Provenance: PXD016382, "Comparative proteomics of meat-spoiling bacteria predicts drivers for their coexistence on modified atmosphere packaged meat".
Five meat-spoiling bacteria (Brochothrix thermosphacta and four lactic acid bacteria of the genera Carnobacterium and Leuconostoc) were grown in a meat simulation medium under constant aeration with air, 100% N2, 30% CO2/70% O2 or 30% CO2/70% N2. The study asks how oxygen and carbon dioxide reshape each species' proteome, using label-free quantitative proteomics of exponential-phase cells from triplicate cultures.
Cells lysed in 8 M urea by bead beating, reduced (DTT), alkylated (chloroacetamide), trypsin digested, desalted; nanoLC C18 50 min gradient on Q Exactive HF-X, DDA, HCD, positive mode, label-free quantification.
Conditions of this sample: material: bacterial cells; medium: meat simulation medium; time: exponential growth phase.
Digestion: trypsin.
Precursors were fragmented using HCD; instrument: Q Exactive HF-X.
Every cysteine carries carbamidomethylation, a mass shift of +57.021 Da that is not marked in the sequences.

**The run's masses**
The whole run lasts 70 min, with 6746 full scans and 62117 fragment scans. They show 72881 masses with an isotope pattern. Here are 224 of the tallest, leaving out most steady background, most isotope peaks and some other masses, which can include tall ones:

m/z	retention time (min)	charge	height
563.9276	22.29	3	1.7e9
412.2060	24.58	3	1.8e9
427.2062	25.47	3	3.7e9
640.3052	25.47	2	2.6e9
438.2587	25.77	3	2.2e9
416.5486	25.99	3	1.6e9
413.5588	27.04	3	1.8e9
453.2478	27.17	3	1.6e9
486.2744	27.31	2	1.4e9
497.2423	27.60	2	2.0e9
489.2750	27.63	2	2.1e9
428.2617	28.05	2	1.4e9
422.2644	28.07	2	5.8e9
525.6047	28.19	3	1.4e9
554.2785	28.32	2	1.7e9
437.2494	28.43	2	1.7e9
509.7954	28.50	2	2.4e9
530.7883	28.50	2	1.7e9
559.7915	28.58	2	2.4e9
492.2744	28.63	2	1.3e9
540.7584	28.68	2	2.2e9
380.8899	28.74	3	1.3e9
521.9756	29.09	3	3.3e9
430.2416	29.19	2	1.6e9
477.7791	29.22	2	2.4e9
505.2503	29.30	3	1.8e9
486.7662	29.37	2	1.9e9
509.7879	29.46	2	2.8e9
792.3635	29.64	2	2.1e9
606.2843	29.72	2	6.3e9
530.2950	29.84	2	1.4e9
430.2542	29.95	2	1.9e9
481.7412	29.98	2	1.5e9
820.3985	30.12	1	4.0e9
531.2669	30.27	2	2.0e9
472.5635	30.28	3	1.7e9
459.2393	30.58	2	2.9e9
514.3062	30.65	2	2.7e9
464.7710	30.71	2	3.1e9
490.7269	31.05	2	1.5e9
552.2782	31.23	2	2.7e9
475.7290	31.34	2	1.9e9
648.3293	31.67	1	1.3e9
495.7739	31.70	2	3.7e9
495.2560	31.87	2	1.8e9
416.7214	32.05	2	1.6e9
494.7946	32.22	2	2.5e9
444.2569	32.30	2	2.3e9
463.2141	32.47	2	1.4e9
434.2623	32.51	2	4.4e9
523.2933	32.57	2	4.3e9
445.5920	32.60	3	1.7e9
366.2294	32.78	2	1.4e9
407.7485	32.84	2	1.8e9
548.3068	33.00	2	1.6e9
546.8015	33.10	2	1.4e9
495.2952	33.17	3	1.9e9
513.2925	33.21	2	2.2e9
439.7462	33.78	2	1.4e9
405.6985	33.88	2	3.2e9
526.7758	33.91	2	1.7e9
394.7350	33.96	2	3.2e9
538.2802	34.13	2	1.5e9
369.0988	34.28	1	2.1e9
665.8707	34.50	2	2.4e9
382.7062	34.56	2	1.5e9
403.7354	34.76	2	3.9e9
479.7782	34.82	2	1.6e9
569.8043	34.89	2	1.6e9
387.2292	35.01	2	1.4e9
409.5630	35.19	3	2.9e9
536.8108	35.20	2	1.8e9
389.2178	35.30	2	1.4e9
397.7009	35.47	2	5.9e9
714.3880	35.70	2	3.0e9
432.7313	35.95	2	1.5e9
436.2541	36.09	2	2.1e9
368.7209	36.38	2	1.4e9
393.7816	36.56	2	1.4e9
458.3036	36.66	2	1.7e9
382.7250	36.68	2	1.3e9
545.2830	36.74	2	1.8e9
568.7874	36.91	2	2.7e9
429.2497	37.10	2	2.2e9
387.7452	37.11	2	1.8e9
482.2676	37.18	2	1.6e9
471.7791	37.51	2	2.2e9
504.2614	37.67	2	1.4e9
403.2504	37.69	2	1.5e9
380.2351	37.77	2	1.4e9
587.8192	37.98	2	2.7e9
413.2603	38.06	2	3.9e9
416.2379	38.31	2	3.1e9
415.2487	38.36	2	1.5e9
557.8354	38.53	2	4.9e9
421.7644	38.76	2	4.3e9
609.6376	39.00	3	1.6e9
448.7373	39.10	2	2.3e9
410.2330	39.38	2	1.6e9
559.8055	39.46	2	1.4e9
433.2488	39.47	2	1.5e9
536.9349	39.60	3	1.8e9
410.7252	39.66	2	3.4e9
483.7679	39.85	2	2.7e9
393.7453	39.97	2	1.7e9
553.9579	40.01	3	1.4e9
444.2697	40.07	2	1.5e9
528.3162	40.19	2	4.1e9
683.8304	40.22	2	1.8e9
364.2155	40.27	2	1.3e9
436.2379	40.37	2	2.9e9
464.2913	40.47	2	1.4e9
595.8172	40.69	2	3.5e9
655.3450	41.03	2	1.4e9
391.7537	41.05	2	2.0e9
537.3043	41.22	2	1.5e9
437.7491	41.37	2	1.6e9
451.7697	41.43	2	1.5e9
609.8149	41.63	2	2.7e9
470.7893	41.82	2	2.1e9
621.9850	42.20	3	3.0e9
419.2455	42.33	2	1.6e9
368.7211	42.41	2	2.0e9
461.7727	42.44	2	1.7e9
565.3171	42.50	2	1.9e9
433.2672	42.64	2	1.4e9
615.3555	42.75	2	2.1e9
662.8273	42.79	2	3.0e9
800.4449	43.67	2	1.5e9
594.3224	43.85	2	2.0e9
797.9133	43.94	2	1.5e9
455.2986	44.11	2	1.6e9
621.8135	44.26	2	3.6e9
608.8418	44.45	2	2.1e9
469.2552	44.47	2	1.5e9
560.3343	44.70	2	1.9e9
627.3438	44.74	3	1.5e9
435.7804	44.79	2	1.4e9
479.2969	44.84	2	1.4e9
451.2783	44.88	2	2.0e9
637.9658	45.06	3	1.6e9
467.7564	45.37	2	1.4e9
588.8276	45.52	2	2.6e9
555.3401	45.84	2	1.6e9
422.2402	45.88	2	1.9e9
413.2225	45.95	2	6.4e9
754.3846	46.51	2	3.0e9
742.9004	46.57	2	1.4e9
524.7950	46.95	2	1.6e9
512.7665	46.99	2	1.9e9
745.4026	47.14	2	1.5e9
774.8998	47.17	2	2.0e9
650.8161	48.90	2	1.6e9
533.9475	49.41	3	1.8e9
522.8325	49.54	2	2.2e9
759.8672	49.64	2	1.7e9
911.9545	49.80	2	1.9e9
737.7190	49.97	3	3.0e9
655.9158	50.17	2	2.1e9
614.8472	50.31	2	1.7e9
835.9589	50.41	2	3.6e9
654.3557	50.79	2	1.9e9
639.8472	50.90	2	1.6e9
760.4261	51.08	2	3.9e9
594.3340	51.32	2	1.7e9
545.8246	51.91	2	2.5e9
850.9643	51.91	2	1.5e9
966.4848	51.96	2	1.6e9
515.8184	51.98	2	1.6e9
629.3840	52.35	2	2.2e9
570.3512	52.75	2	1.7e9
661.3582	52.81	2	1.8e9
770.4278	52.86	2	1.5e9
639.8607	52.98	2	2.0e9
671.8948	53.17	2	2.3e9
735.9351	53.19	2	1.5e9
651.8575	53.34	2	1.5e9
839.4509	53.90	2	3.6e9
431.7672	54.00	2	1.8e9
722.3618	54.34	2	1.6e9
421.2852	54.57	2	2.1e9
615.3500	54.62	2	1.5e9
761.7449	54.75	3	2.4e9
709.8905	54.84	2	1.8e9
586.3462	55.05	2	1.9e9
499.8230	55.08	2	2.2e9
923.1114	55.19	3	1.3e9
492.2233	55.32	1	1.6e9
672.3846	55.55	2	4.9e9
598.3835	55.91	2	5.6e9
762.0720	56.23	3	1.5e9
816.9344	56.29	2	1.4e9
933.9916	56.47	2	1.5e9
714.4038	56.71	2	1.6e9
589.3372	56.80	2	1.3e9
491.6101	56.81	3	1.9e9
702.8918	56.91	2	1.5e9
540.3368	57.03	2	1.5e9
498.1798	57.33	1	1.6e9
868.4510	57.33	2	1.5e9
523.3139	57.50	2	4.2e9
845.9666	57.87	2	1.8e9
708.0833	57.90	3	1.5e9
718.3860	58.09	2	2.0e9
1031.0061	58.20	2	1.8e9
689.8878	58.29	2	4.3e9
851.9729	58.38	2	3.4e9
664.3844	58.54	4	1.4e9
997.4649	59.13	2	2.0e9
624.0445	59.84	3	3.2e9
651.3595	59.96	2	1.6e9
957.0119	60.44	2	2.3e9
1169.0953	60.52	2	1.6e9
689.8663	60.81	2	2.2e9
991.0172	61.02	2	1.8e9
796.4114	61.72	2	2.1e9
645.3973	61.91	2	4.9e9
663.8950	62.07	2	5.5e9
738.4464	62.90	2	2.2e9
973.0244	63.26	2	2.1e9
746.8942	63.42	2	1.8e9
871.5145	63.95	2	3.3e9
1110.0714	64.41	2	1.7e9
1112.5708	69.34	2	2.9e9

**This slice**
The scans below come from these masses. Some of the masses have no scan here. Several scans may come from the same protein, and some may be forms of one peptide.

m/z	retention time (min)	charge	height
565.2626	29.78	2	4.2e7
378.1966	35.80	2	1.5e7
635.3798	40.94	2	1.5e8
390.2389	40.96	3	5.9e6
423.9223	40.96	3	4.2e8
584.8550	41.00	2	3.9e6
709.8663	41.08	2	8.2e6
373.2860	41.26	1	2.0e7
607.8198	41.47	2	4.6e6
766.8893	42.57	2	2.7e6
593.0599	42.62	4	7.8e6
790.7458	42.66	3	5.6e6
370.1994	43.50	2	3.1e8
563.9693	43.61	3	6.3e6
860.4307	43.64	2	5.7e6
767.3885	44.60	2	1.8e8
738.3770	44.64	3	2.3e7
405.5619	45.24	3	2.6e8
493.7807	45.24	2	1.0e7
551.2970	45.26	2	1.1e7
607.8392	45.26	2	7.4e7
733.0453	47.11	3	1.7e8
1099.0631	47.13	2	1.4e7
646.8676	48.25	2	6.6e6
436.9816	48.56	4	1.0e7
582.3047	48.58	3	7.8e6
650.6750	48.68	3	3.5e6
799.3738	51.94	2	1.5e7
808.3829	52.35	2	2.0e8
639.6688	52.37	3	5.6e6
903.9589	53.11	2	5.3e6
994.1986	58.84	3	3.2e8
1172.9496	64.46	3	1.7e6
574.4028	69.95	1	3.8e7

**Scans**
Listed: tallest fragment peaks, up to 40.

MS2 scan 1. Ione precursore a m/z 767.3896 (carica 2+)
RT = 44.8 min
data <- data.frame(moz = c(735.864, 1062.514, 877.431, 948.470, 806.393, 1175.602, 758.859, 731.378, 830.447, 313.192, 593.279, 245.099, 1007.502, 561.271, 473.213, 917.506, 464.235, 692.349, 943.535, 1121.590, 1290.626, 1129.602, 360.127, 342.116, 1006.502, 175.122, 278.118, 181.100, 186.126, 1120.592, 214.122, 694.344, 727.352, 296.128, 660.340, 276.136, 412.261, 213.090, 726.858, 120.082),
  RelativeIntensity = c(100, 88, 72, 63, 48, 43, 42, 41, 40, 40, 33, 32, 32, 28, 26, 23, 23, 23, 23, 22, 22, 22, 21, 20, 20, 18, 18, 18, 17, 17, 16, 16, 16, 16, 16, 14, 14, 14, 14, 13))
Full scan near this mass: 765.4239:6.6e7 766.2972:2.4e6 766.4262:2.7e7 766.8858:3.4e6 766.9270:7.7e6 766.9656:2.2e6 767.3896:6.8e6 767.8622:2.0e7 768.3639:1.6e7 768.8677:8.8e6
Call: NTSTGEIVAVGEEAR via the M+1 peak
Estimated probability: 65%
Not ruled out: N[Deamidated]TSTGEIVAVGEEAR 25%
Deamidation and a 13C precursor both add about 1 Da.
From: Cell shape-determining protein MreB (mreB, A0A2R8A132)
Fragment matches for the leading candidate: 175.122 y1; 561.271 y5; 660.340 y6; 731.378 y7; 830.447 y8; 943.535 y9; 1129.602 y11

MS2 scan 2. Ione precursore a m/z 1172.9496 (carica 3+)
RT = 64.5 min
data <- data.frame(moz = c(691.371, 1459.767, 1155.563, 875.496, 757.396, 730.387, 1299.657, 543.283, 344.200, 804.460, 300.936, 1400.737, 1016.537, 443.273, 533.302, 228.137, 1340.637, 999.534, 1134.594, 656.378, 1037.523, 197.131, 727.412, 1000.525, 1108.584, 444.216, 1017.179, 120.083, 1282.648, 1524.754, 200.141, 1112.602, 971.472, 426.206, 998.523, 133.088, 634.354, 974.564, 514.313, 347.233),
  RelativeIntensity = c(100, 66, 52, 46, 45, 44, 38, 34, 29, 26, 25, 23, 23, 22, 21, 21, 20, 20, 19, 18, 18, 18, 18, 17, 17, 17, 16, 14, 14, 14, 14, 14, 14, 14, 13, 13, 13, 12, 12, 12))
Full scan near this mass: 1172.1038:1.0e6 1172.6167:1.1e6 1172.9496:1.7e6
Call: NLSEVIADETQVPVFVANEPLDCVAIGTGESLK via the M+2 peak
Estimated probability: 90%
From: Cell shape-determining protein MreB (mreB, A0A2R8A132)
Fragment matches: 347.233 y3; 533.302 y5; 634.354 y6; 691.371 y7; 804.460 y8; 875.496 y9; 974.564 y10; 1134.594 y11; 1459.767 y14; 730.387 y14^2+; 1108.584 y21^2+; 228.137 b2; 444.216 b4; 543.283 b5; 656.378 b6; 727.412 b7; 971.472 b9; 1299.657 b12; 426.206 b4-H2O; 1282.648 b12-NH3; 200.141 a2; 197.131 int. VP; 344.200 int. PVF; 443.273 int. VPVF; 514.313 int. PVFVA; 120.083 F immonium

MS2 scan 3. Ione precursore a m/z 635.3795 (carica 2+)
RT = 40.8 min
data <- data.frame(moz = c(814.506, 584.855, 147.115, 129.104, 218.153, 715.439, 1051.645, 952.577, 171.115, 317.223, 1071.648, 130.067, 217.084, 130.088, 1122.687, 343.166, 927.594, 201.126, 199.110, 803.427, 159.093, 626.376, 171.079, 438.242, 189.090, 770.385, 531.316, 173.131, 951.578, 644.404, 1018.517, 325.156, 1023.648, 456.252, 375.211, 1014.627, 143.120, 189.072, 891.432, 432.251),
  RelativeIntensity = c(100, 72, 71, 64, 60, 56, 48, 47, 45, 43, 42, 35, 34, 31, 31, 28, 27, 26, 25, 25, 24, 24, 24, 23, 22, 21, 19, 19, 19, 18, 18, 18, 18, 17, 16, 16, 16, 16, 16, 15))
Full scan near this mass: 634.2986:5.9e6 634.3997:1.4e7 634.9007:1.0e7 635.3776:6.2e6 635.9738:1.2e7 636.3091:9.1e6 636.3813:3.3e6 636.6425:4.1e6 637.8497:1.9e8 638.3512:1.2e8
Call: TPGSIVAIRPMK
Estimated probability: 99%
From: Cell shape-determining protein MreB (mreB, A0A2R8A132)
Fragment matches: 147.115 y1; 375.211 y3; 531.316 y4; 644.404 y5; 715.439 y6; 814.506 y7; 927.594 y8; 1014.627 y9; 1071.648 y10; 584.855 y11^2+; 199.110 b2; 343.166 b4; 456.252 b5; 129.104 y1-H2O; 130.088 y1-NH3; 325.156 b4-H2O; 438.242 b5-H2O; 171.115 a2; 626.376 parent-H2O^2+; 173.131 int. SI-CO; 201.126 int. SI
Likely interfering peptide: TDENKNWSQEEIDGIK, 3+, precursor 635.97. Ions: 217.084 b2; 317.223 y3; 432.251 y4; 803.427 y7; 1018.517 y9

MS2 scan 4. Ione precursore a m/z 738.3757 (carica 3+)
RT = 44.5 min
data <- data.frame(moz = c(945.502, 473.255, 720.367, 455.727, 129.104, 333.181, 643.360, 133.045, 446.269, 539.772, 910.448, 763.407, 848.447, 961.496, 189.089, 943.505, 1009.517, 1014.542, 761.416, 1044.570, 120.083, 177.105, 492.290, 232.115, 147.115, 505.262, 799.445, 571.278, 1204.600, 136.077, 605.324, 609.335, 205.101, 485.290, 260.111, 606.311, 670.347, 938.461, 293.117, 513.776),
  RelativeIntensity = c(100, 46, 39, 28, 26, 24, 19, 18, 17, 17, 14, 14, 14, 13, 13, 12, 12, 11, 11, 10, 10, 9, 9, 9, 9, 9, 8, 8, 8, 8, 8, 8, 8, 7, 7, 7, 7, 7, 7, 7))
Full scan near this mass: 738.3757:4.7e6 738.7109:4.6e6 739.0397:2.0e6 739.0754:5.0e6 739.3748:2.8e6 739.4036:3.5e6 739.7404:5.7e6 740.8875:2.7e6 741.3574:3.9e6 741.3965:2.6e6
Call: TSSKPYVM[Oxidation]VCVPSGVTEVEK
Estimated probability: 99%
From: Cell shape-determining protein MreB (mreB, A0A2R8A132)
Fragment matches: 147.115 y1; 605.324 y5; 761.416 y7; 848.447 y8; 945.502 y9; 473.255 y9^2+; 1044.570 y10; 1204.600 y11; 189.089 b2; 763.407 b7; 910.448 b8; 455.727 b8^2+; 1009.517 b9; 505.262 b9^2+; 129.104 y1-H2O; 232.115 int. VC-CO; 260.111 int. VC; 571.278 int. PSGVTE; 133.045 C(cam) immonium; 136.077 Y immonium
Likely interfering peptide: FGGGNILM[Oxidation]KPAVAGSGVSAGGPVR, 3+, precursor 739.07. Ions: 205.101 b2; 485.290 y5; 643.360 y7; 943.505 y11; 1014.542 y12

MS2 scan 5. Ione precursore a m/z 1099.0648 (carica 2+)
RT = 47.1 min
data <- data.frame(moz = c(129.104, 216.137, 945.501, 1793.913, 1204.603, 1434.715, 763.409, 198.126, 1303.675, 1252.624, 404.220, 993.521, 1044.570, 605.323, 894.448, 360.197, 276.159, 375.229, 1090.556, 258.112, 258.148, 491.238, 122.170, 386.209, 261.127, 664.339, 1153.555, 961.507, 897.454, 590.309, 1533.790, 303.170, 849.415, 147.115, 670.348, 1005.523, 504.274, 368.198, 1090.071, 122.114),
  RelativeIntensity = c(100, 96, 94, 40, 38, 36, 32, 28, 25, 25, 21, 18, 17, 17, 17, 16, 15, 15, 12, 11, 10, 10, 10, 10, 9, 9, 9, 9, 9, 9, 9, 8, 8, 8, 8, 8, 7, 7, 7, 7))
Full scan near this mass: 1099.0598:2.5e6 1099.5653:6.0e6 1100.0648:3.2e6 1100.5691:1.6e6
Compared with scan 4, the neutral mass is about 15.99 Da lighter. Recurring here: that scan's b7, y1, y5, y9, y10 and y11. Shifted by that mass: that scan's b8 to 894.448, b9 to 993.521.
Call: TSSKPYVMVCVPSGVTEVEK
Estimated probability: 99%
From: Cell shape-determining protein MreB (mreB, A0A2R8A132)
Fragment matches: 147.115 y1; 276.159 y2; 375.229 y3; 504.274 y4; 605.323 y5; 945.501 y9; 1044.570 y10; 1204.603 y11; 1303.675 y12; 1434.715 y13; 1533.790 y14; 1793.913 y16; 897.454 y16^2+; 961.507 y17^2+; 404.220 b4; 664.339 b6; 763.409 b7; 894.448 b8; 993.521 b9; 1153.555 b10; 1252.624 b11; 129.104 y1-H2O; 258.148 y2-H2O; 258.112 b3-H2O; 386.209 b4-H2O; 1090.556 parent-NH3^2+; 198.126 int. SK-H2O; 216.137 int. SK; 261.127 int. PY; 303.170 int. SSK; 360.197 int. PYV; 491.238 int. PYVM; 590.309 int. PYVMV

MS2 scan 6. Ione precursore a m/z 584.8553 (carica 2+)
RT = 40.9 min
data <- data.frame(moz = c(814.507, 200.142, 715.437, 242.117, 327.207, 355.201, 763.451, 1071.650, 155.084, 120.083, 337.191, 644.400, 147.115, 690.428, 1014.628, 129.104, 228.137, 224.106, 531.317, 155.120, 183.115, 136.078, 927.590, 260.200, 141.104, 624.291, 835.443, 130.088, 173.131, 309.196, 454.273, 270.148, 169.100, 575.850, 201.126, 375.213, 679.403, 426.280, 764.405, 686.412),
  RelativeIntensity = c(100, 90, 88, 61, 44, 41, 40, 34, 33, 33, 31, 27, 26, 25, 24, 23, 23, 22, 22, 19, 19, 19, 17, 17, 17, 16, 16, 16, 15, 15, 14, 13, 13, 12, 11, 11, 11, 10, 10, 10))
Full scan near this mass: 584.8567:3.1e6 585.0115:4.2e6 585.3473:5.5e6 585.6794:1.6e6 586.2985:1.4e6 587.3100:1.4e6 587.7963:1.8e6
Relative to scan 3, the neutral mass is about 101.05 Da lighter. Shared peaks include that scan's y3, y4, y5, y6, y7, y8, y9 and y10. Shifted by that mass: that scan's b4 to 242.117 (b3 here), b5 to 355.201 (b4 here).
Call: PGSIVAIRPMK
Estimated probability: 99%
From: Cell shape-determining protein MreB (mreB, A0A2R8A132)
Fragment matches: 147.115 y1; 375.213 y3; 531.317 y4; 644.400 y5; 715.437 y6; 814.507 y7; 927.590 y8; 1014.628 y9; 1071.650 y10; 155.084 b2; 242.117 b3; 355.201 b4; 454.273 b5; 129.104 y1-H2O; 130.088 y1-NH3; 224.106 b3-H2O; 337.191 b4-H2O; 327.207 a4; 426.280 a5; 575.850 parent-H2O^2+; 173.131 int. SI-CO; 183.115 int. SI-H2O; 201.126 int. SI

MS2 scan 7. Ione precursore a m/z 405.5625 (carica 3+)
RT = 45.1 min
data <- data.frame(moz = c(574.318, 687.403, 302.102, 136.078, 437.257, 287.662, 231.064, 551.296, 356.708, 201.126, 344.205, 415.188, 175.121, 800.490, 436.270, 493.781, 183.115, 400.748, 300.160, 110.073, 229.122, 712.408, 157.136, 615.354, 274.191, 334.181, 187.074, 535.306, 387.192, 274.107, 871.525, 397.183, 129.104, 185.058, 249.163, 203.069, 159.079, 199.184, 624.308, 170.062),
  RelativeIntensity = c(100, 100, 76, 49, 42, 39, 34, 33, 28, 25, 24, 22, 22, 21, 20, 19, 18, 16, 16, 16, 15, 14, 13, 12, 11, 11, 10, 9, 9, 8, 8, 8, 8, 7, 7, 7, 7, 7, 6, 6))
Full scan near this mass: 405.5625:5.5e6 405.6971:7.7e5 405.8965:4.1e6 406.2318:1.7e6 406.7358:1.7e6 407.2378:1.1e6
Call: LDDAIIHYVR
Estimated probability: 99%
From: Cell shape-determining protein MreB (mreB, A0A2R8A132)
Fragment matches: 175.121 y1; 274.191 y2; 437.257 y3; 574.318 y4; 287.662 y4^2+; 687.403 y5; 344.205 y5^2+; 800.490 y6; 400.748 y6^2+; 871.525 y7; 436.270 y7^2+; 493.781 y8^2+; 551.296 y9^2+; 229.122 b2; 415.188 b4; 201.126 a2; 387.192 a4; 159.079 int. DA-CO; 187.074 int. DA; 203.069 int. DD-CO; 231.064 int. DD; 300.160 int. DAI; 302.102 int. DDA; 110.073 H immonium; 136.078 Y immonium

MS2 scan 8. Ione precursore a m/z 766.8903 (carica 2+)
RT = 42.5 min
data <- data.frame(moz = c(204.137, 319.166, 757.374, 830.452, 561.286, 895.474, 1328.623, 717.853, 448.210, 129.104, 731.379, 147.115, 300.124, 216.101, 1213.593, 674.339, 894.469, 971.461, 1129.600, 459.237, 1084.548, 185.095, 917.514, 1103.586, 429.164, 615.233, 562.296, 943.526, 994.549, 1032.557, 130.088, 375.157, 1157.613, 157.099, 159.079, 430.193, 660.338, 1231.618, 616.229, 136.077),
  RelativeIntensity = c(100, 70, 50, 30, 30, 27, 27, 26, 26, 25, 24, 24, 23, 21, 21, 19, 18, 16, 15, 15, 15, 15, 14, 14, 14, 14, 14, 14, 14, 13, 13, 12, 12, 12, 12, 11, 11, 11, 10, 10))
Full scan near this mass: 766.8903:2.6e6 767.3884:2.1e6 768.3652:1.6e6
Call: NTSTGEIVAVGEEAR
Estimated probability: 90%
From: Cell shape-determining protein MreB (mreB, A0A2R8A132)
Fragment matches: 660.338 y6; 731.379 y7; 830.452 y8; 943.526 y9; 1129.600 y11; 216.101 b2

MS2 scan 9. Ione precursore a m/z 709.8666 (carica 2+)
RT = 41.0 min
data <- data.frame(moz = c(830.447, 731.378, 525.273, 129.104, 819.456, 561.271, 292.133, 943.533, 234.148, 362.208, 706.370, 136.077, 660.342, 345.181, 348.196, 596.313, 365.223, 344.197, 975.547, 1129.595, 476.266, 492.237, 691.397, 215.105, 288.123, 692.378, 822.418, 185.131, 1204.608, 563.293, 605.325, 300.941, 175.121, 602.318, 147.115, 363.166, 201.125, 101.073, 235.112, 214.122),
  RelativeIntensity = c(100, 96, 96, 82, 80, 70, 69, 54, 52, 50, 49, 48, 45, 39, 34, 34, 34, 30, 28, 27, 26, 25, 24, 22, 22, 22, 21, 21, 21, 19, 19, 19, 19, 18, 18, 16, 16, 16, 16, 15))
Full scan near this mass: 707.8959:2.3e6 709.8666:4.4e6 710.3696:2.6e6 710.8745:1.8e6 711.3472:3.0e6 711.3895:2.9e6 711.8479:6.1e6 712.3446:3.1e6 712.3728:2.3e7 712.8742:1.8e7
Against scan 8, this peptide measures about 114.05 Da lighter. Recurring here: scan 8's y6, y7, y8, y9 and y11.
Call: TSTGEIVAVGEEAR
Estimated probability: 99%
From: Cell shape-determining protein MreB (mreB, A0A2R8A132)
Fragment matches: 175.121 y1; 561.271 y5; 660.342 y6; 731.378 y7; 830.447 y8; 943.533 y9; 1129.595 y11; 288.123 int. TGE

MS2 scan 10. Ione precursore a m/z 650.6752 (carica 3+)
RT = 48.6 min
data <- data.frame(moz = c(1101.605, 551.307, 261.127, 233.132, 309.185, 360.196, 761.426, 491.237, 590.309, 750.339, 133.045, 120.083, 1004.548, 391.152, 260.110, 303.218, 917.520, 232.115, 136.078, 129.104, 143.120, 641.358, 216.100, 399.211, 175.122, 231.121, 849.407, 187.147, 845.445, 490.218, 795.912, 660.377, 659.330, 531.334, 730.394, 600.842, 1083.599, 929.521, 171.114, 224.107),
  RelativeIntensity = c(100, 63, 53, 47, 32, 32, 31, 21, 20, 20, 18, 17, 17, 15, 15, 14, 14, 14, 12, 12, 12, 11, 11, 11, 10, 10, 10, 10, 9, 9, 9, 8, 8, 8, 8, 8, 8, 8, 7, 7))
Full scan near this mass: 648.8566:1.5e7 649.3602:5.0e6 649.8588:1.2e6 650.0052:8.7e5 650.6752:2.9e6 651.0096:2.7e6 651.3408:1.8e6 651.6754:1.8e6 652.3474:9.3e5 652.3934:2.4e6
Call: PYVMVCVPSGVTEVEKR
Estimated probability: 99%
From: Cell shape-determining protein MreB (mreB, A0A2R8A132)
Fragment matches: 175.122 y1; 303.218 y2; 531.334 y4; 660.377 y5; 761.426 y6; 917.520 y8; 1004.548 y9; 1101.605 y10; 551.307 y10^2+; 600.842 y11^2+; 730.394 y13^2+; 795.912 y14^2+; 845.445 y15^2+; 261.127 b2; 360.196 b3; 491.237 b4; 590.309 b5; 750.339 b6; 849.407 b7; 1083.599 y10-H2O; 233.132 a2; 231.121 int. VM; 232.115 int. VC-CO; 260.110 int. VC; 391.152 int. MVC; 490.218 int. VMVC; 133.045 C(cam) immonium; 136.078 Y immonium

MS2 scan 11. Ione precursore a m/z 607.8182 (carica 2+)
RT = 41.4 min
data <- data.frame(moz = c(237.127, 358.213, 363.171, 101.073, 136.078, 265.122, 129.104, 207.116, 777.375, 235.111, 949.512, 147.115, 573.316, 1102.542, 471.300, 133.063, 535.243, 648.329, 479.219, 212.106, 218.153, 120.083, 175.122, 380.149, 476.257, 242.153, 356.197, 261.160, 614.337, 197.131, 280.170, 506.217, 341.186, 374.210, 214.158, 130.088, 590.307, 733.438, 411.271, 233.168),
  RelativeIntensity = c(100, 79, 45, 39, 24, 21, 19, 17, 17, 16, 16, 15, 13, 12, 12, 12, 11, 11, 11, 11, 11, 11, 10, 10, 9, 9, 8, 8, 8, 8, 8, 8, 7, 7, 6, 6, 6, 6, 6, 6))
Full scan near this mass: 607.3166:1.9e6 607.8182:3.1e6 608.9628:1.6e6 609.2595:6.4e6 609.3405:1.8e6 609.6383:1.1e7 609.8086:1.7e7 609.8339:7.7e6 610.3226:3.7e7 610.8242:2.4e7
Call: TYTDYVIPNK via the M+1 peak
Estimated probability: 99%
From: Lipoprotein (MX635_10120, A0AAW8RCM2)
Fragment matches: 147.115 y1; 261.160 y2; 358.213 y3; 471.300 y4; 733.438 y6; 949.512 y8; 265.122 b2; 129.104 y1-H2O; 130.088 y1-NH3; 341.186 y3-NH3; 237.127 a2; 212.106 int. PN; 380.149 int. YTD; 479.219 int. TDYV; 136.078 Y immonium

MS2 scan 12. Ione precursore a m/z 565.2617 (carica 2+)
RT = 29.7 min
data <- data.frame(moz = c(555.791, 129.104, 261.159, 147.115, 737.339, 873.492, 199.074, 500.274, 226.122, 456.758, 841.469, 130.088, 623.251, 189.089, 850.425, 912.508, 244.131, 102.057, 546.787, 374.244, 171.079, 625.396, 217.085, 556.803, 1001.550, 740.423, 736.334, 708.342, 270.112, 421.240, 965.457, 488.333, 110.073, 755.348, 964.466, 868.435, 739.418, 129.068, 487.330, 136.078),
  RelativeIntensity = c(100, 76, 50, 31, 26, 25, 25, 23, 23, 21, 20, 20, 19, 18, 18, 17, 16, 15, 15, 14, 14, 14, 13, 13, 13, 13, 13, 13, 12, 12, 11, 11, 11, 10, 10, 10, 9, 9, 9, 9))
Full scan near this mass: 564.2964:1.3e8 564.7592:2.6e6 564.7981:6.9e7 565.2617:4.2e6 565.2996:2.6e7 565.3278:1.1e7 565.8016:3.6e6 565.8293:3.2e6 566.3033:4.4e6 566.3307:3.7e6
Call: AGEYGEM[Oxidation]SIR via the M+1 peak
Estimated probability: 45%
From: Cell shape-determining protein MreB (mreB, A0A2R8A132), if the peptide is right
Fragment matches: 708.342 y6; 129.068 b2; 136.078 Y immonium

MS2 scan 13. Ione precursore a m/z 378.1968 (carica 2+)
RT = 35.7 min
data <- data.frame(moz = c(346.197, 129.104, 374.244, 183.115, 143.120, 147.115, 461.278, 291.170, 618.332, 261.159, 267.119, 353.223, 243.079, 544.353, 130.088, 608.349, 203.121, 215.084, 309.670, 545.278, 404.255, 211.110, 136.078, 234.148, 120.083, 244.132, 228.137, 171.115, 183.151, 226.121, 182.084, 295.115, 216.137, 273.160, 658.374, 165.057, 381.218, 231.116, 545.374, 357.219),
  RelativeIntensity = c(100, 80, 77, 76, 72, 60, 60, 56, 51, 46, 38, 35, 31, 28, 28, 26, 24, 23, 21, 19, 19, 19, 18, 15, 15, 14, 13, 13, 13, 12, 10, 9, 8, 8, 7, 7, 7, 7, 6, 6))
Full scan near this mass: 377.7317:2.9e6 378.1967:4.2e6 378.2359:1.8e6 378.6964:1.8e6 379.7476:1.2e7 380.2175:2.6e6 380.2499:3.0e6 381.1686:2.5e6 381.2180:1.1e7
Call: M[Oxidation]FGLGSK
Estimated probability: 99%
From: Cell shape-determining protein MreB (mreB, A0A2R8A132)
Fragment matches: 147.115 y1; 234.148 y2; 291.170 y3; 404.255 y4; 461.278 y5; 608.349 y6; 295.115 b2; 129.104 y1-H2O; 130.088 y1-NH3; 216.137 y2-H2O; 273.160 y3-H2O; 231.116 b2-CH4SO; 545.278 b6-CH4SO; 267.119 a2; 346.197 parent-CH4SO^2+; 228.137 int. GLG; 120.083 F immonium

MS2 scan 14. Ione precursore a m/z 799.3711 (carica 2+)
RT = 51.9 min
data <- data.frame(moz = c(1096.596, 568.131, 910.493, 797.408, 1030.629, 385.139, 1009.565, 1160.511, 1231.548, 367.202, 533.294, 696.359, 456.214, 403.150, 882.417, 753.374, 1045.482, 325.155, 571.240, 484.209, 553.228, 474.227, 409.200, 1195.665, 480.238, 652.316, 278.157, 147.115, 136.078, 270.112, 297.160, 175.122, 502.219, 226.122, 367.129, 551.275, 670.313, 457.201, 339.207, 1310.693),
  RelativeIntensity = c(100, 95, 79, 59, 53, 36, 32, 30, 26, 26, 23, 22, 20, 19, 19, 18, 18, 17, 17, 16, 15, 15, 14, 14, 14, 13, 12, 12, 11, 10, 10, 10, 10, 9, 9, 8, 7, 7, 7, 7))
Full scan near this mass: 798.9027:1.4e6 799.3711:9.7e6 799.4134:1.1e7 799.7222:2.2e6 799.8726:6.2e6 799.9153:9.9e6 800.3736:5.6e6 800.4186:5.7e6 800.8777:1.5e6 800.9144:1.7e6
Call: D[Dehydrated]GVIADYETTAAMMK
Estimated probability: 85%
From: Cell shape-determining protein MreB (mreB, A0A2R8A132)
Fragment matches: 147.115 y1; 278.157 y2; 409.200 y3; 480.238 y4; 551.275 y5; 753.374 y7; 882.417 y8; 1045.482 y9; 1160.511 y10; 1231.548 y11; 367.202 b4; 226.122 a3; 339.207 a4; 136.078 Y immonium

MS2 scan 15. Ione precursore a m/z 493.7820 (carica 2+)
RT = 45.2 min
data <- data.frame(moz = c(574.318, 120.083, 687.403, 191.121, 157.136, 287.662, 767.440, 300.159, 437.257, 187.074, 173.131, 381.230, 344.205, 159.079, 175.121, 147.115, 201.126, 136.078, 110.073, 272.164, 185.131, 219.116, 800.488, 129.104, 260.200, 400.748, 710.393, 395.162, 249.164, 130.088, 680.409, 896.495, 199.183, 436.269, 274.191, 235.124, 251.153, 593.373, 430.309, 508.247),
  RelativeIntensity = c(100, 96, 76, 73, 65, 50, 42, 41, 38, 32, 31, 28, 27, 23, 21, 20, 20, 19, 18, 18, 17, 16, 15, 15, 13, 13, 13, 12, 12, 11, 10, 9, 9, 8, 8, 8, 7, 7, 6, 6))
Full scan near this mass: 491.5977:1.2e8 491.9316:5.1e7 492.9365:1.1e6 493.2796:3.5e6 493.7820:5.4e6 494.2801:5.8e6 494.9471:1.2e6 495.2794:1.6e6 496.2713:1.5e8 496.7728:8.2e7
Relative to scan 7, this peptide measures about 228.12 Da lighter. Recurring here: that scan's y3, y4, y4^2+, y5, y5^2+, y6, y6^2+ and y7^2+. Shifted by that mass: that scan's b4 to 187.074 (b2 here).
Call: DAIIHYVR
Estimated probability: 99%
From: Cell shape-determining protein MreB (mreB, A0A2R8A132)
Fragment matches: 175.121 y1; 274.191 y2; 437.257 y3; 574.318 y4; 287.662 y4^2+; 687.403 y5; 344.205 y5^2+; 800.488 y6; 400.748 y6^2+; 436.269 y7^2+; 187.074 b2; 300.159 b3; 159.079 a2; 272.164 a3; 157.136 int. AI-CO; 185.131 int. AI; 251.153 int. IH; 110.073 H immonium; 136.078 Y immonium

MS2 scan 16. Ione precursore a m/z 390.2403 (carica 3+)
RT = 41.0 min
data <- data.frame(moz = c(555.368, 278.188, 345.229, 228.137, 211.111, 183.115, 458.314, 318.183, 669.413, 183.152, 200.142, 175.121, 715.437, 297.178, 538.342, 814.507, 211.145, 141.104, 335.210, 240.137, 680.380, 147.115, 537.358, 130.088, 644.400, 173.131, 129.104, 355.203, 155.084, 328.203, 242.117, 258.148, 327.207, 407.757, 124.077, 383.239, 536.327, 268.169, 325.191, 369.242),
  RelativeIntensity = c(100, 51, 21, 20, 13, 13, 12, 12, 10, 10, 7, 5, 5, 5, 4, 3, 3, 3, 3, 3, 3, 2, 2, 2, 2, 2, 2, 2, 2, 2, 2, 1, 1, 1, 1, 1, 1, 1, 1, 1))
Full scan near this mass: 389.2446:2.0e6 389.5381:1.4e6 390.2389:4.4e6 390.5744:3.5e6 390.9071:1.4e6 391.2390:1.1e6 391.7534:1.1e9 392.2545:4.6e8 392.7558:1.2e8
The same neutral mass as scan 6, at another charge and at about the same time. Shared peaks include that scan's b2, b3, b4, y1, y5, y6 and y7.
Call: PGSIVAIRPMK
Estimated probability: 90%
From: Cell shape-determining protein MreB (mreB, A0A2R8A132)
Fragment matches: 147.115 y1; 644.400 y5; 715.437 y6; 814.507 y7; 407.757 y7^2+; 536.327 y10^2+; 155.084 b2; 242.117 b3; 355.203 b4; 129.104 y1-H2O; 130.088 y1-NH3; 327.207 a4

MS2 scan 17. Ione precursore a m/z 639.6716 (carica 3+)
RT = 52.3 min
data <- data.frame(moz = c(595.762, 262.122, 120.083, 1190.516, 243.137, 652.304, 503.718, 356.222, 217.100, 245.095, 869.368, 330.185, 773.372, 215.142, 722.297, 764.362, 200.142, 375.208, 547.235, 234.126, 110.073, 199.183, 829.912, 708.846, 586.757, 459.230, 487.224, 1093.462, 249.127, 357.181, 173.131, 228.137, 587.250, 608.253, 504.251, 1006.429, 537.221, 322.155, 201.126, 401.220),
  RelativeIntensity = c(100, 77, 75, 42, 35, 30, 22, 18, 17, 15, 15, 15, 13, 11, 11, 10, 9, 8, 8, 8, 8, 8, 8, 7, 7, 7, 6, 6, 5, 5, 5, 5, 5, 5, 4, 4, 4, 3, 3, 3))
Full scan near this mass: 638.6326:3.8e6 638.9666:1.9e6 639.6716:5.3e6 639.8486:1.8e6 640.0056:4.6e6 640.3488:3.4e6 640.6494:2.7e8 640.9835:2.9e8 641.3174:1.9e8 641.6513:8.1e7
Call: FENAGEIHIEPLGLYSK
Estimated probability: 60%
From: Lipoprotein (MX635_10120, A0AAW8RCM2), if the peptide is right
Fragment matches: 249.127 a2; 110.073 H immonium; 120.083 F immonium

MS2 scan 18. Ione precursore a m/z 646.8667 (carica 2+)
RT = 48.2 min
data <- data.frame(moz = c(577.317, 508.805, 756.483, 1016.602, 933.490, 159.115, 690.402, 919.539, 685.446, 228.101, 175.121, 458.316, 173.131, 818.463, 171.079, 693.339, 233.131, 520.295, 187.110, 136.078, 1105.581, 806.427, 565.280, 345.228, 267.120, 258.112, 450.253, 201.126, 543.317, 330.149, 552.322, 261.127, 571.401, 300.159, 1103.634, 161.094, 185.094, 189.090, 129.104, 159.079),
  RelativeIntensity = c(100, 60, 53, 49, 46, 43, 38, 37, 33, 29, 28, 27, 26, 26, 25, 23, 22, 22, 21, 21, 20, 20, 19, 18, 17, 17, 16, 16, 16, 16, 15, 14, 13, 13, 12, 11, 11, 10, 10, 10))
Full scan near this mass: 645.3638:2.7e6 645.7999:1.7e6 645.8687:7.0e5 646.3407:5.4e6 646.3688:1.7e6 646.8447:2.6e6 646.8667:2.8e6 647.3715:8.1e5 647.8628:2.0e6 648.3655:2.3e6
Call: TSSPYANIIAVR via the M+1 peak
Estimated probability: 99%
From: Lipoprotein (MX635_10120, A0AAW8RCM2)
Fragment matches: 175.121 y1; 345.228 y3; 458.316 y4; 571.401 y5; 685.446 y6; 756.483 y7; 1016.602 y9; 508.805 y9^2+; 1103.634 y10; 552.322 y10^2+; 189.090 b2; 543.317 y10-H2O^2+; 171.079 b2-H2O; 258.112 b3-H2O; 161.094 a2; 185.094 int. SP; 233.131 int. PY-CO; 261.127 int. PY; 136.078 Y immonium

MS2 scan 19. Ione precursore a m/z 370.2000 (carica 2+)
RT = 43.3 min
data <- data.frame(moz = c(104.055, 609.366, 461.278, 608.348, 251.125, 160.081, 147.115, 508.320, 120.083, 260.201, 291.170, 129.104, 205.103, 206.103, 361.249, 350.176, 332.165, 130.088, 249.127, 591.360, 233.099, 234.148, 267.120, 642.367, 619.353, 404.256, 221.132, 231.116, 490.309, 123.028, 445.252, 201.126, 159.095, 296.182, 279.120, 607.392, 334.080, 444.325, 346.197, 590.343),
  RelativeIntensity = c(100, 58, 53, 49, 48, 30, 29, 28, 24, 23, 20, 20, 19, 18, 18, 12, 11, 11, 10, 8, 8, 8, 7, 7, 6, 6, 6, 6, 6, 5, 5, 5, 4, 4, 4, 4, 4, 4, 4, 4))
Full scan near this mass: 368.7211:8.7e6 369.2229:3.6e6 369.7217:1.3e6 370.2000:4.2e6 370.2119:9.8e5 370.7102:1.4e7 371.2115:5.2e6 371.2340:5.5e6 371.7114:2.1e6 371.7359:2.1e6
Relative to scan 13, the neutral mass is about 15.99 Da lighter. The peaks in common include scan 13's y1, y2, y3, y4, y5 and y6. Shifted by that mass: scan 13's b2 to 279.120.
Call: MFGLGSK
Estimated probability: 99%
From: Cell shape-determining protein MreB (mreB, A0A2R8A132)
Fragment matches: 147.115 y1; 234.148 y2; 291.170 y3; 404.256 y4; 461.278 y5; 608.348 y6; 279.120 b2; 129.104 y1-H2O; 130.088 y1-NH3; 590.343 y6-H2O; 251.125 a2; 104.055 M immonium; 120.083 F immonium

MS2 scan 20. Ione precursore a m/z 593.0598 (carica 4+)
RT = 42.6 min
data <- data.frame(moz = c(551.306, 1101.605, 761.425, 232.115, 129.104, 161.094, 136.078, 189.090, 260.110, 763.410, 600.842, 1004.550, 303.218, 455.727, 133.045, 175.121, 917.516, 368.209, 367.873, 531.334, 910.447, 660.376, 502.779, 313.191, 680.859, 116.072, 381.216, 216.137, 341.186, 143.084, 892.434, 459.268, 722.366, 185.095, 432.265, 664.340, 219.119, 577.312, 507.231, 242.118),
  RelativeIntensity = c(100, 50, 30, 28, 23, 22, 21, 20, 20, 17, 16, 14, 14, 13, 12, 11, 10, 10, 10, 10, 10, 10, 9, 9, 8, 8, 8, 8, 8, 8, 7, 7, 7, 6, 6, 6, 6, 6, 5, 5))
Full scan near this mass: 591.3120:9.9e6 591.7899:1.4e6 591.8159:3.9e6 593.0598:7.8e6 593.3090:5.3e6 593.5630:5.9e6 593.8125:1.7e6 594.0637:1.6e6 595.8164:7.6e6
Compared with scan 4, the neutral mass is about 156.10 Da heavier. The peaks in common include scan 4's b2, b7, b8 and b8^2+. Shifted by that mass: scan 4's y1 to 303.218 (y2 here), y5 to 761.425 (y6 here), y7 to 917.516 (y8 here), y8 to 1004.550 (y9 here), y9 to 1101.605 (y10 here).
Call: TSSKPYVM[Oxidation]VCVPSGVTEVEKR
Estimated probability: 99%
From: Cell shape-determining protein MreB (mreB, A0A2R8A132)
Fragment matches: 175.121 y1; 303.218 y2; 432.265 y3; 531.334 y4; 660.376 y5; 761.425 y6; 381.216 y6^2+; 917.516 y8; 1004.550 y9; 502.779 y9^2+; 1101.605 y10; 551.306 y10^2+; 367.873 y10^3+; 600.842 y11^2+; 680.859 y12^2+; 189.090 b2; 664.340 b6; 763.410 b7; 910.447 b8; 455.727 b8^2+; 892.434 b8-H2O; 161.094 a2; 185.095 int. PS; 216.137 int. SK; 232.115 int. VC-CO; 242.118 int. PSG; 260.110 int. VC; 313.191 int. SKP; 341.186 int. VPSG; 507.231 int. PYVM[Oxidation]; 133.045 C(cam) immonium; 136.078 Y immonium; 368.209 y10^3+ iso1

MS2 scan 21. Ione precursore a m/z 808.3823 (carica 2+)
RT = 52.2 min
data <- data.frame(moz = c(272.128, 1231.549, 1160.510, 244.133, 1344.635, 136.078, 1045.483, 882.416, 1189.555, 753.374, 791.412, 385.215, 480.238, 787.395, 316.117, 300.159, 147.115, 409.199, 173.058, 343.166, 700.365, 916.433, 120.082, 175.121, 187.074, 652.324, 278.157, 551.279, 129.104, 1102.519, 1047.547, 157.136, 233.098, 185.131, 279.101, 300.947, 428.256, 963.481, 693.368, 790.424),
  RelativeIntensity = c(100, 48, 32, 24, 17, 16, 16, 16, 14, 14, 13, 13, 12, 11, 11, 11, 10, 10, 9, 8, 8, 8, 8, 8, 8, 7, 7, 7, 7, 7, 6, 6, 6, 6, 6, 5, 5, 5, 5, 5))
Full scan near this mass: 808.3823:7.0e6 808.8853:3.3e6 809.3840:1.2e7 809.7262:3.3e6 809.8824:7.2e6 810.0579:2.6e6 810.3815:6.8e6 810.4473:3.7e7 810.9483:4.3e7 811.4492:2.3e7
Against scan 14, the neutral mass is about 18.02 Da heavier. Shared peaks include that scan's y3, y4, y5, y7, y8, y9, y10 and y11. Moved by the same mass: scan 14's b4 to 385.215.
Call: DGVIADYETTAAMMK
Estimated probability: 99%
From: Cell shape-determining protein MreB (mreB, A0A2R8A132)
Fragment matches: 147.115 y1; 278.157 y2; 409.199 y3; 480.238 y4; 551.279 y5; 652.324 y6; 753.374 y7; 882.416 y8; 1045.483 y9; 1160.510 y10; 1231.549 y11; 1344.635 y12; 173.058 b2; 272.128 b3; 385.215 b4; 129.104 y1-H2O; 1189.555 b12-H2O; 244.133 a3; 157.136 int. IA-CO; 185.131 int. IA; 187.074 int. AD; 279.101 int. DY; 300.159 int. IAD; 136.078 Y immonium

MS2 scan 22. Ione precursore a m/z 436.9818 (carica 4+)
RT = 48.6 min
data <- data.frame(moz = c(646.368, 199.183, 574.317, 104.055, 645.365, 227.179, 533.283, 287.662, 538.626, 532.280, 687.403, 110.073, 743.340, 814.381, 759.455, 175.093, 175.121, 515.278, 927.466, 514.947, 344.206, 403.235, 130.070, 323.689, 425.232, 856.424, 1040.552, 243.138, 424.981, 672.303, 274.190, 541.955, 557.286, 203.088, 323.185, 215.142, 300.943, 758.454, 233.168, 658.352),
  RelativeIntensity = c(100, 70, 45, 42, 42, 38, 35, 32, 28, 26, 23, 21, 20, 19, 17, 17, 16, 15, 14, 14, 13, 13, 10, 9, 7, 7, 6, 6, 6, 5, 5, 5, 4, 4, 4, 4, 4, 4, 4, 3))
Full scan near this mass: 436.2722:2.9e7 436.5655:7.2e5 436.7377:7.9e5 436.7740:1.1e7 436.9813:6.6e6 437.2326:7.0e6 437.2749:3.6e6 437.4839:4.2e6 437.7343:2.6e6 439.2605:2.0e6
Compared with scan 7, the neutral mass is about 530.23 Da heavier. The peaks in common include that scan's y1, y2, y4, y4^2+, y5 and y5^2+.
Call: MAGDRLDDAIIHYVR
Estimated probability: 90%
From: Cell shape-determining protein MreB (mreB, A0A2R8A132)
Fragment matches: 175.121 y1; 274.190 y2; 574.317 y4; 287.662 y4^2+; 687.403 y5; 344.206 y5^2+; 514.947 y13^3+; 538.626 y14^3+; 203.088 b2; 557.286 y4-NH3; 175.093 a2; 104.055 M immonium; 110.073 H immonium; 515.278 y13^3+ iso1

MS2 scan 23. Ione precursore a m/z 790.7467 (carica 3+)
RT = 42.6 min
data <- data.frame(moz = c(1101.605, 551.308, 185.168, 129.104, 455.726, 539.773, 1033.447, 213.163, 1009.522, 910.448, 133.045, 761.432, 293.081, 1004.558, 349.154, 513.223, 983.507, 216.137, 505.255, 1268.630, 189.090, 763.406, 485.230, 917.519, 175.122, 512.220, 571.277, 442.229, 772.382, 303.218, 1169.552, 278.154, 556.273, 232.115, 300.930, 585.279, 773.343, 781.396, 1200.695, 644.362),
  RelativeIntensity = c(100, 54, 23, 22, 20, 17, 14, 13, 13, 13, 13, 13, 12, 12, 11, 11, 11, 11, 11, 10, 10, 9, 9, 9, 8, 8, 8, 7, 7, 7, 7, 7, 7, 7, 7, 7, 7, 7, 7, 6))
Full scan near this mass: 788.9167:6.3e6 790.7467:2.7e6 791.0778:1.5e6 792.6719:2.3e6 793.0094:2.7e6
Call: TSSKPYVM[Oxidation]VCVPSGVTEVEKR via the M+1 peak
Estimated probability: 99%
From: Cell shape-determining protein MreB (mreB, A0A2R8A132)
Fragment matches: 175.122 y1; 303.218 y2; 761.432 y6; 917.519 y8; 1004.558 y9; 1101.605 y10; 551.308 y10^2+; 983.507 y17^2+; 189.090 b2; 763.406 b7; 910.448 b8; 455.726 b8^2+; 1009.522 b9; 1169.552 b10; 585.279 b10^2+; 1268.630 b11; 216.137 int. SK; 571.277 int. PSGVTE; 133.045 C(cam) immonium

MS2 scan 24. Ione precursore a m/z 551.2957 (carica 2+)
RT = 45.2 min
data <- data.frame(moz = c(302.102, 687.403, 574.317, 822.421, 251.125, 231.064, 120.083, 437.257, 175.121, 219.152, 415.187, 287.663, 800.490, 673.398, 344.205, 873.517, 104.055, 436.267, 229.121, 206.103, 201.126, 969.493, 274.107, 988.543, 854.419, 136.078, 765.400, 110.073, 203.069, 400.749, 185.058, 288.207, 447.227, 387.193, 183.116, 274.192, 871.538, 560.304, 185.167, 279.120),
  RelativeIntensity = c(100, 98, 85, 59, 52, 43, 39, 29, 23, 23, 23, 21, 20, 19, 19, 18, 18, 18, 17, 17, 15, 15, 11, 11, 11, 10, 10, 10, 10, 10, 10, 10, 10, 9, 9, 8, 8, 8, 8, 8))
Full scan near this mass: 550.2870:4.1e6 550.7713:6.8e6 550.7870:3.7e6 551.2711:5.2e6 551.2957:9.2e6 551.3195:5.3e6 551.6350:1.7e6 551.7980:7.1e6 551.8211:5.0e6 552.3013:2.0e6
Compared with scan 7, the neutral mass is about 113.09 Da lighter. The two peak together, so the shorter may have broken off the longer in the ion source. Shared peaks include that scan's y3, y4, y4^2+, y5, y5^2+, y6, y6^2+ and y7^2+. Shifted by that mass: scan 7's b4 to 302.102 (b3 here).
Call: DDAIIHYVR
Estimated probability: 99%
From: Cell shape-determining protein MreB (mreB, A0A2R8A132)
Fragment matches: 175.121 y1; 274.192 y2; 437.257 y3; 574.317 y4; 287.663 y4^2+; 687.403 y5; 344.205 y5^2+; 800.490 y6; 400.749 y6^2+; 436.267 y7^2+; 231.064 b2; 302.102 b3; 415.187 b4; 203.069 a2; 274.107 a3; 387.193 a4; 110.073 H immonium; 136.078 Y immonium

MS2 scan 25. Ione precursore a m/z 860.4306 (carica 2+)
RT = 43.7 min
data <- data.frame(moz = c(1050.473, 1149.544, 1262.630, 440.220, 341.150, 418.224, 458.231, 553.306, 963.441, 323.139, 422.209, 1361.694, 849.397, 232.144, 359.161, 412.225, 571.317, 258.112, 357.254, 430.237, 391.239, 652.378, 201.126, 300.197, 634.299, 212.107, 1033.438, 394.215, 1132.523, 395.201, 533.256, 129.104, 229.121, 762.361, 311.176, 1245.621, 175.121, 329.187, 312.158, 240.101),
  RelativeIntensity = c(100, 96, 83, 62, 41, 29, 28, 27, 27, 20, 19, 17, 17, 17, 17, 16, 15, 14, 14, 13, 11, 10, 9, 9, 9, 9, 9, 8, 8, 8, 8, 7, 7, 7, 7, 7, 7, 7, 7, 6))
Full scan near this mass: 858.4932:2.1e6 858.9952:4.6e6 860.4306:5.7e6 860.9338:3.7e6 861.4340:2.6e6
Call: EGATVIVSNSQTDWGR
Estimated probability: 99%
From: Lipoprotein (MX635_10120, A0AAW8RCM2)
Fragment matches: 175.121 y1; 232.144 y2; 418.224 y3; 533.256 y4; 634.299 y5; 762.361 y6; 849.397 y7; 963.441 y8; 1050.473 y9; 1149.544 y10; 1262.630 y11; 1361.694 y12; 258.112 b3; 359.161 b4; 458.231 b5; 571.317 b6; 1033.438 y9-NH3; 1132.523 y10-NH3; 240.101 b3-H2O; 341.150 b4-H2O; 440.220 b5-H2O; 553.306 b6-H2O; 652.378 b7-H2O; 430.237 a5; 201.126 int. TV; 300.197 int. IVS; 329.187 int. GATV

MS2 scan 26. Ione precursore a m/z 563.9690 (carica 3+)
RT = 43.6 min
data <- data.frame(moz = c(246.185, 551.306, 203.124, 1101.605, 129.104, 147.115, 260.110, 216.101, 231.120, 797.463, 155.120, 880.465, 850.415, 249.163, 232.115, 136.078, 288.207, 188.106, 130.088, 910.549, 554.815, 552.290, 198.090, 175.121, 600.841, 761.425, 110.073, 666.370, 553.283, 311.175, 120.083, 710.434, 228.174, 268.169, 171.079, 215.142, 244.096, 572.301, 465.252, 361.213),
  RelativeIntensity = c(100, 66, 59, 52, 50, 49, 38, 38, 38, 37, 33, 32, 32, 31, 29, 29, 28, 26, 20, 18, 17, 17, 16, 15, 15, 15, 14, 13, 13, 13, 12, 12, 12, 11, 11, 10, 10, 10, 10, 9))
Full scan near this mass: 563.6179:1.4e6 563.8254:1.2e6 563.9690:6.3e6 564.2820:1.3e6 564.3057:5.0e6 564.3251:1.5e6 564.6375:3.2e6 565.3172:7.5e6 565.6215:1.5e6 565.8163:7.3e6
Relative to scan 10, this peptide measures about 260.12 Da lighter. Recurring here: scan 10's y1, y6, y10, y10^2+ and y11^2+. Shifted by that mass: scan 10's b4 to 231.120 (b2 here).
Call: VMVCVPSGVTEVEKR
Estimated probability: 90%
From: Cell shape-determining protein MreB (mreB, A0A2R8A132)
Fragment matches: 175.121 y1; 761.425 y6; 1101.605 y10; 551.306 y10^2+; 600.841 y11^2+; 231.120 b2; 203.124 a2

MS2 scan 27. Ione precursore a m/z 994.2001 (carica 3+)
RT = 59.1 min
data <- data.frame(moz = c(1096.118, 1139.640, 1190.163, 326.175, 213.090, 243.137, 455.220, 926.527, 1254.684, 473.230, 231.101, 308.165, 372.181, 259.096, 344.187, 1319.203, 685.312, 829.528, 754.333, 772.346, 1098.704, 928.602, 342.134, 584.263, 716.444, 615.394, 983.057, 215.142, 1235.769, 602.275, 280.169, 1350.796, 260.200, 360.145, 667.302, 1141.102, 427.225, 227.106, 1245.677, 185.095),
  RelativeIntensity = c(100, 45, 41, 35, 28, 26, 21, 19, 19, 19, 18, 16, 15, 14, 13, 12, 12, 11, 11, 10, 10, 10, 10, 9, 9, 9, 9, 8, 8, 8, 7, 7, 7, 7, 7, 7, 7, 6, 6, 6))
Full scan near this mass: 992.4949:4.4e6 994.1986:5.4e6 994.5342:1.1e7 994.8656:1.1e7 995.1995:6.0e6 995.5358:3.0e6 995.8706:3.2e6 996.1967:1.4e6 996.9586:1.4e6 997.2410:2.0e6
Call: ETLEETSPEISSDVIDHGIVLTGGGALLK
Estimated probability: 99%
From: Cell shape-determining protein MreB (mreB, A0A2R8A132)
Fragment matches: 260.200 y2; 615.394 y7; 716.444 y8; 829.528 y9; 928.602 y10; 1098.704 y12; 1235.769 y13; 1350.796 y14; 926.527 y19^2+; 983.057 y20^2+; 1096.118 y22^2+; 1139.640 y23^2+; 1190.163 y24^2+; 1254.684 y25^2+; 1319.203 y26^2+; 231.101 b2; 344.187 b3; 473.230 b4; 602.275 b5; 1245.677 y25-H2O^2+; 213.090 b2-H2O; 326.175 b3-H2O; 455.220 b4-H2O; 584.263 b5-H2O; 685.312 b6-H2O; 772.346 b7-H2O; 185.095 int. SP; 215.142 int. TL; 227.106 int. PE; 243.137 int. LE; 259.096 int. EE; 342.134 int. EET-H2O; 360.145 int. EET; 372.181 int. LEE; 427.225 int. SPEI

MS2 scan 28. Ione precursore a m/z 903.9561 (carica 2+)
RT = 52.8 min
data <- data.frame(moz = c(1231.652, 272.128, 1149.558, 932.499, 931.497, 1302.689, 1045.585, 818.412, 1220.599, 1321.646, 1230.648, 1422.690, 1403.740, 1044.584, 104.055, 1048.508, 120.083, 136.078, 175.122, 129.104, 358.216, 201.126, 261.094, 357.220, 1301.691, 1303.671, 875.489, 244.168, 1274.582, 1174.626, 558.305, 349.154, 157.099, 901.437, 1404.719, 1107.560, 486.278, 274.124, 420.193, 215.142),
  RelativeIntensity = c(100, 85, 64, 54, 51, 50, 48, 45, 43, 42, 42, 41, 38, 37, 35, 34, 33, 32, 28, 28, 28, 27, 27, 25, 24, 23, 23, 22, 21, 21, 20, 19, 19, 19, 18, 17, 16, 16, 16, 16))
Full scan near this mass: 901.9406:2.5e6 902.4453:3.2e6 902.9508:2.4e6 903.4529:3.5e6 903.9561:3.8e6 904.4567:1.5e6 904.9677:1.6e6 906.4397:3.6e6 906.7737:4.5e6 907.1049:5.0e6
Call: GVDITTATFDDIAENPK
Estimated probability: 99%
From: Lipoprotein (MX635_10120, A0AAW8RCM2)
Fragment matches: 244.168 y2; 358.216 y3; 901.437 y8; 1048.508 y9; 1149.558 y10; 1220.599 y11; 1321.646 y12; 1422.690 y13; 157.099 b2; 272.128 b3; 129.104 a2; 120.083 F immonium
Likely interfering peptide: AAMETAGEIINSAELER, 2+, precursor 902.95. Ions: 175.122 y1; 274.124 b3; 818.412 y7; 931.497 y8; 1044.584 y9; 1230.648 y11; 1301.691 y12

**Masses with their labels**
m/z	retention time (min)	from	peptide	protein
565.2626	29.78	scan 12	AGEYGEM[Oxidation]SIR via the M+1 peak (only a guess)	mreB, if the peptide is right
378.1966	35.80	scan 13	M[Oxidation]FGLGSK	mreB
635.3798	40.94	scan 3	TPGSIVAIRPMK	mreB
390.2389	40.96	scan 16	PGSIVAIRPMK	mreB
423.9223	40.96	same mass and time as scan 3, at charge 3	TPGSIVAIRPMK	mreB
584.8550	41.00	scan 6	PGSIVAIRPMK	mreB
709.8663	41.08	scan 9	TSTGEIVAVGEEAR	mreB
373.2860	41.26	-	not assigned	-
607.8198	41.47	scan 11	TYTDYVIPNK via the M+1 peak	Lipoprotein (A0AAW8RCM2)
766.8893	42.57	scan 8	NTSTGEIVAVGEEAR	mreB
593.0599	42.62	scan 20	TSSKPYVM[Oxidation]VCVPSGVTEVEKR	mreB
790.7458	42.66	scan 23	TSSKPYVM[Oxidation]VCVPSGVTEVEKR via the M+1 peak	mreB
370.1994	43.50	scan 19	MFGLGSK	mreB
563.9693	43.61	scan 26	VMVCVPSGVTEVEKR	mreB
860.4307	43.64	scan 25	EGATVIVSNSQTDWGR	Lipoprotein (A0AAW8RCM2)
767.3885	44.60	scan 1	NTSTGEIVAVGEEAR via the M+1 peak (uncertain)	mreB
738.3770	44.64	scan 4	TSSKPYVM[Oxidation]VCVPSGVTEVEK	mreB
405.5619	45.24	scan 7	LDDAIIHYVR	mreB
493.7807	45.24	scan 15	DAIIHYVR	mreB
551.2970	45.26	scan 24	DDAIIHYVR	mreB
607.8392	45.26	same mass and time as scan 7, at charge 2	LDDAIIHYVR	mreB
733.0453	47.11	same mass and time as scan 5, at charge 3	TSSKPYVMVCVPSGVTEVEK	mreB
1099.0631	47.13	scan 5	TSSKPYVMVCVPSGVTEVEK	mreB
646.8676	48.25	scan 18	TSSPYANIIAVR via the M+1 peak	Lipoprotein (A0AAW8RCM2)
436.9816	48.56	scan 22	MAGDRLDDAIIHYVR	mreB
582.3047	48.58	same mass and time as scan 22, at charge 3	MAGDRLDDAIIHYVR	mreB
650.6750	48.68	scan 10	PYVMVCVPSGVTEVEKR	mreB
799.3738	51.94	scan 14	D[Dehydrated]GVIADYETTAAMMK	mreB
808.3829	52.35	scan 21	DGVIADYETTAAMMK	mreB
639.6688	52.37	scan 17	FENAGEIHIEPLGLYSK (uncertain)	Lipoprotein (A0AAW8RCM2), if the peptide is right
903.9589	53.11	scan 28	GVDITTATFDDIAENPK	Lipoprotein (A0AAW8RCM2)
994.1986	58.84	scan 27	ETLEETSPEISSDVIDHGIVLTGGGALLK	mreB
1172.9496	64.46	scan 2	NLSEVIADETQVPVFVANEPLDCVAIGTGESLK via the M+2 peak	mreB
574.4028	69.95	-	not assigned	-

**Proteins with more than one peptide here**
- Scans 1, 2, 3, 4, 5, 6, 7, 8, 9, 10, 13, 14, 15, 16, 19, 20, 21, 22, 23, 24, 26 and 27: 16 peptides of Cell shape-determining protein MreB (mreB, A0A2R8A132). These scans cover residues 1-7, 38-52, 58-84, 94-114, 179-193 and 265-326 of its 337 residues. Scan 12 may belong here too.
- Scans 11, 18, 25 and 28: 4 peptides of Lipoprotein (MX635_10120, A0AAW8RCM2). These scans cover residues 68-77, 132-147, 163-179 and 228-239 of its 276 residues. Scan 17 may belong here too.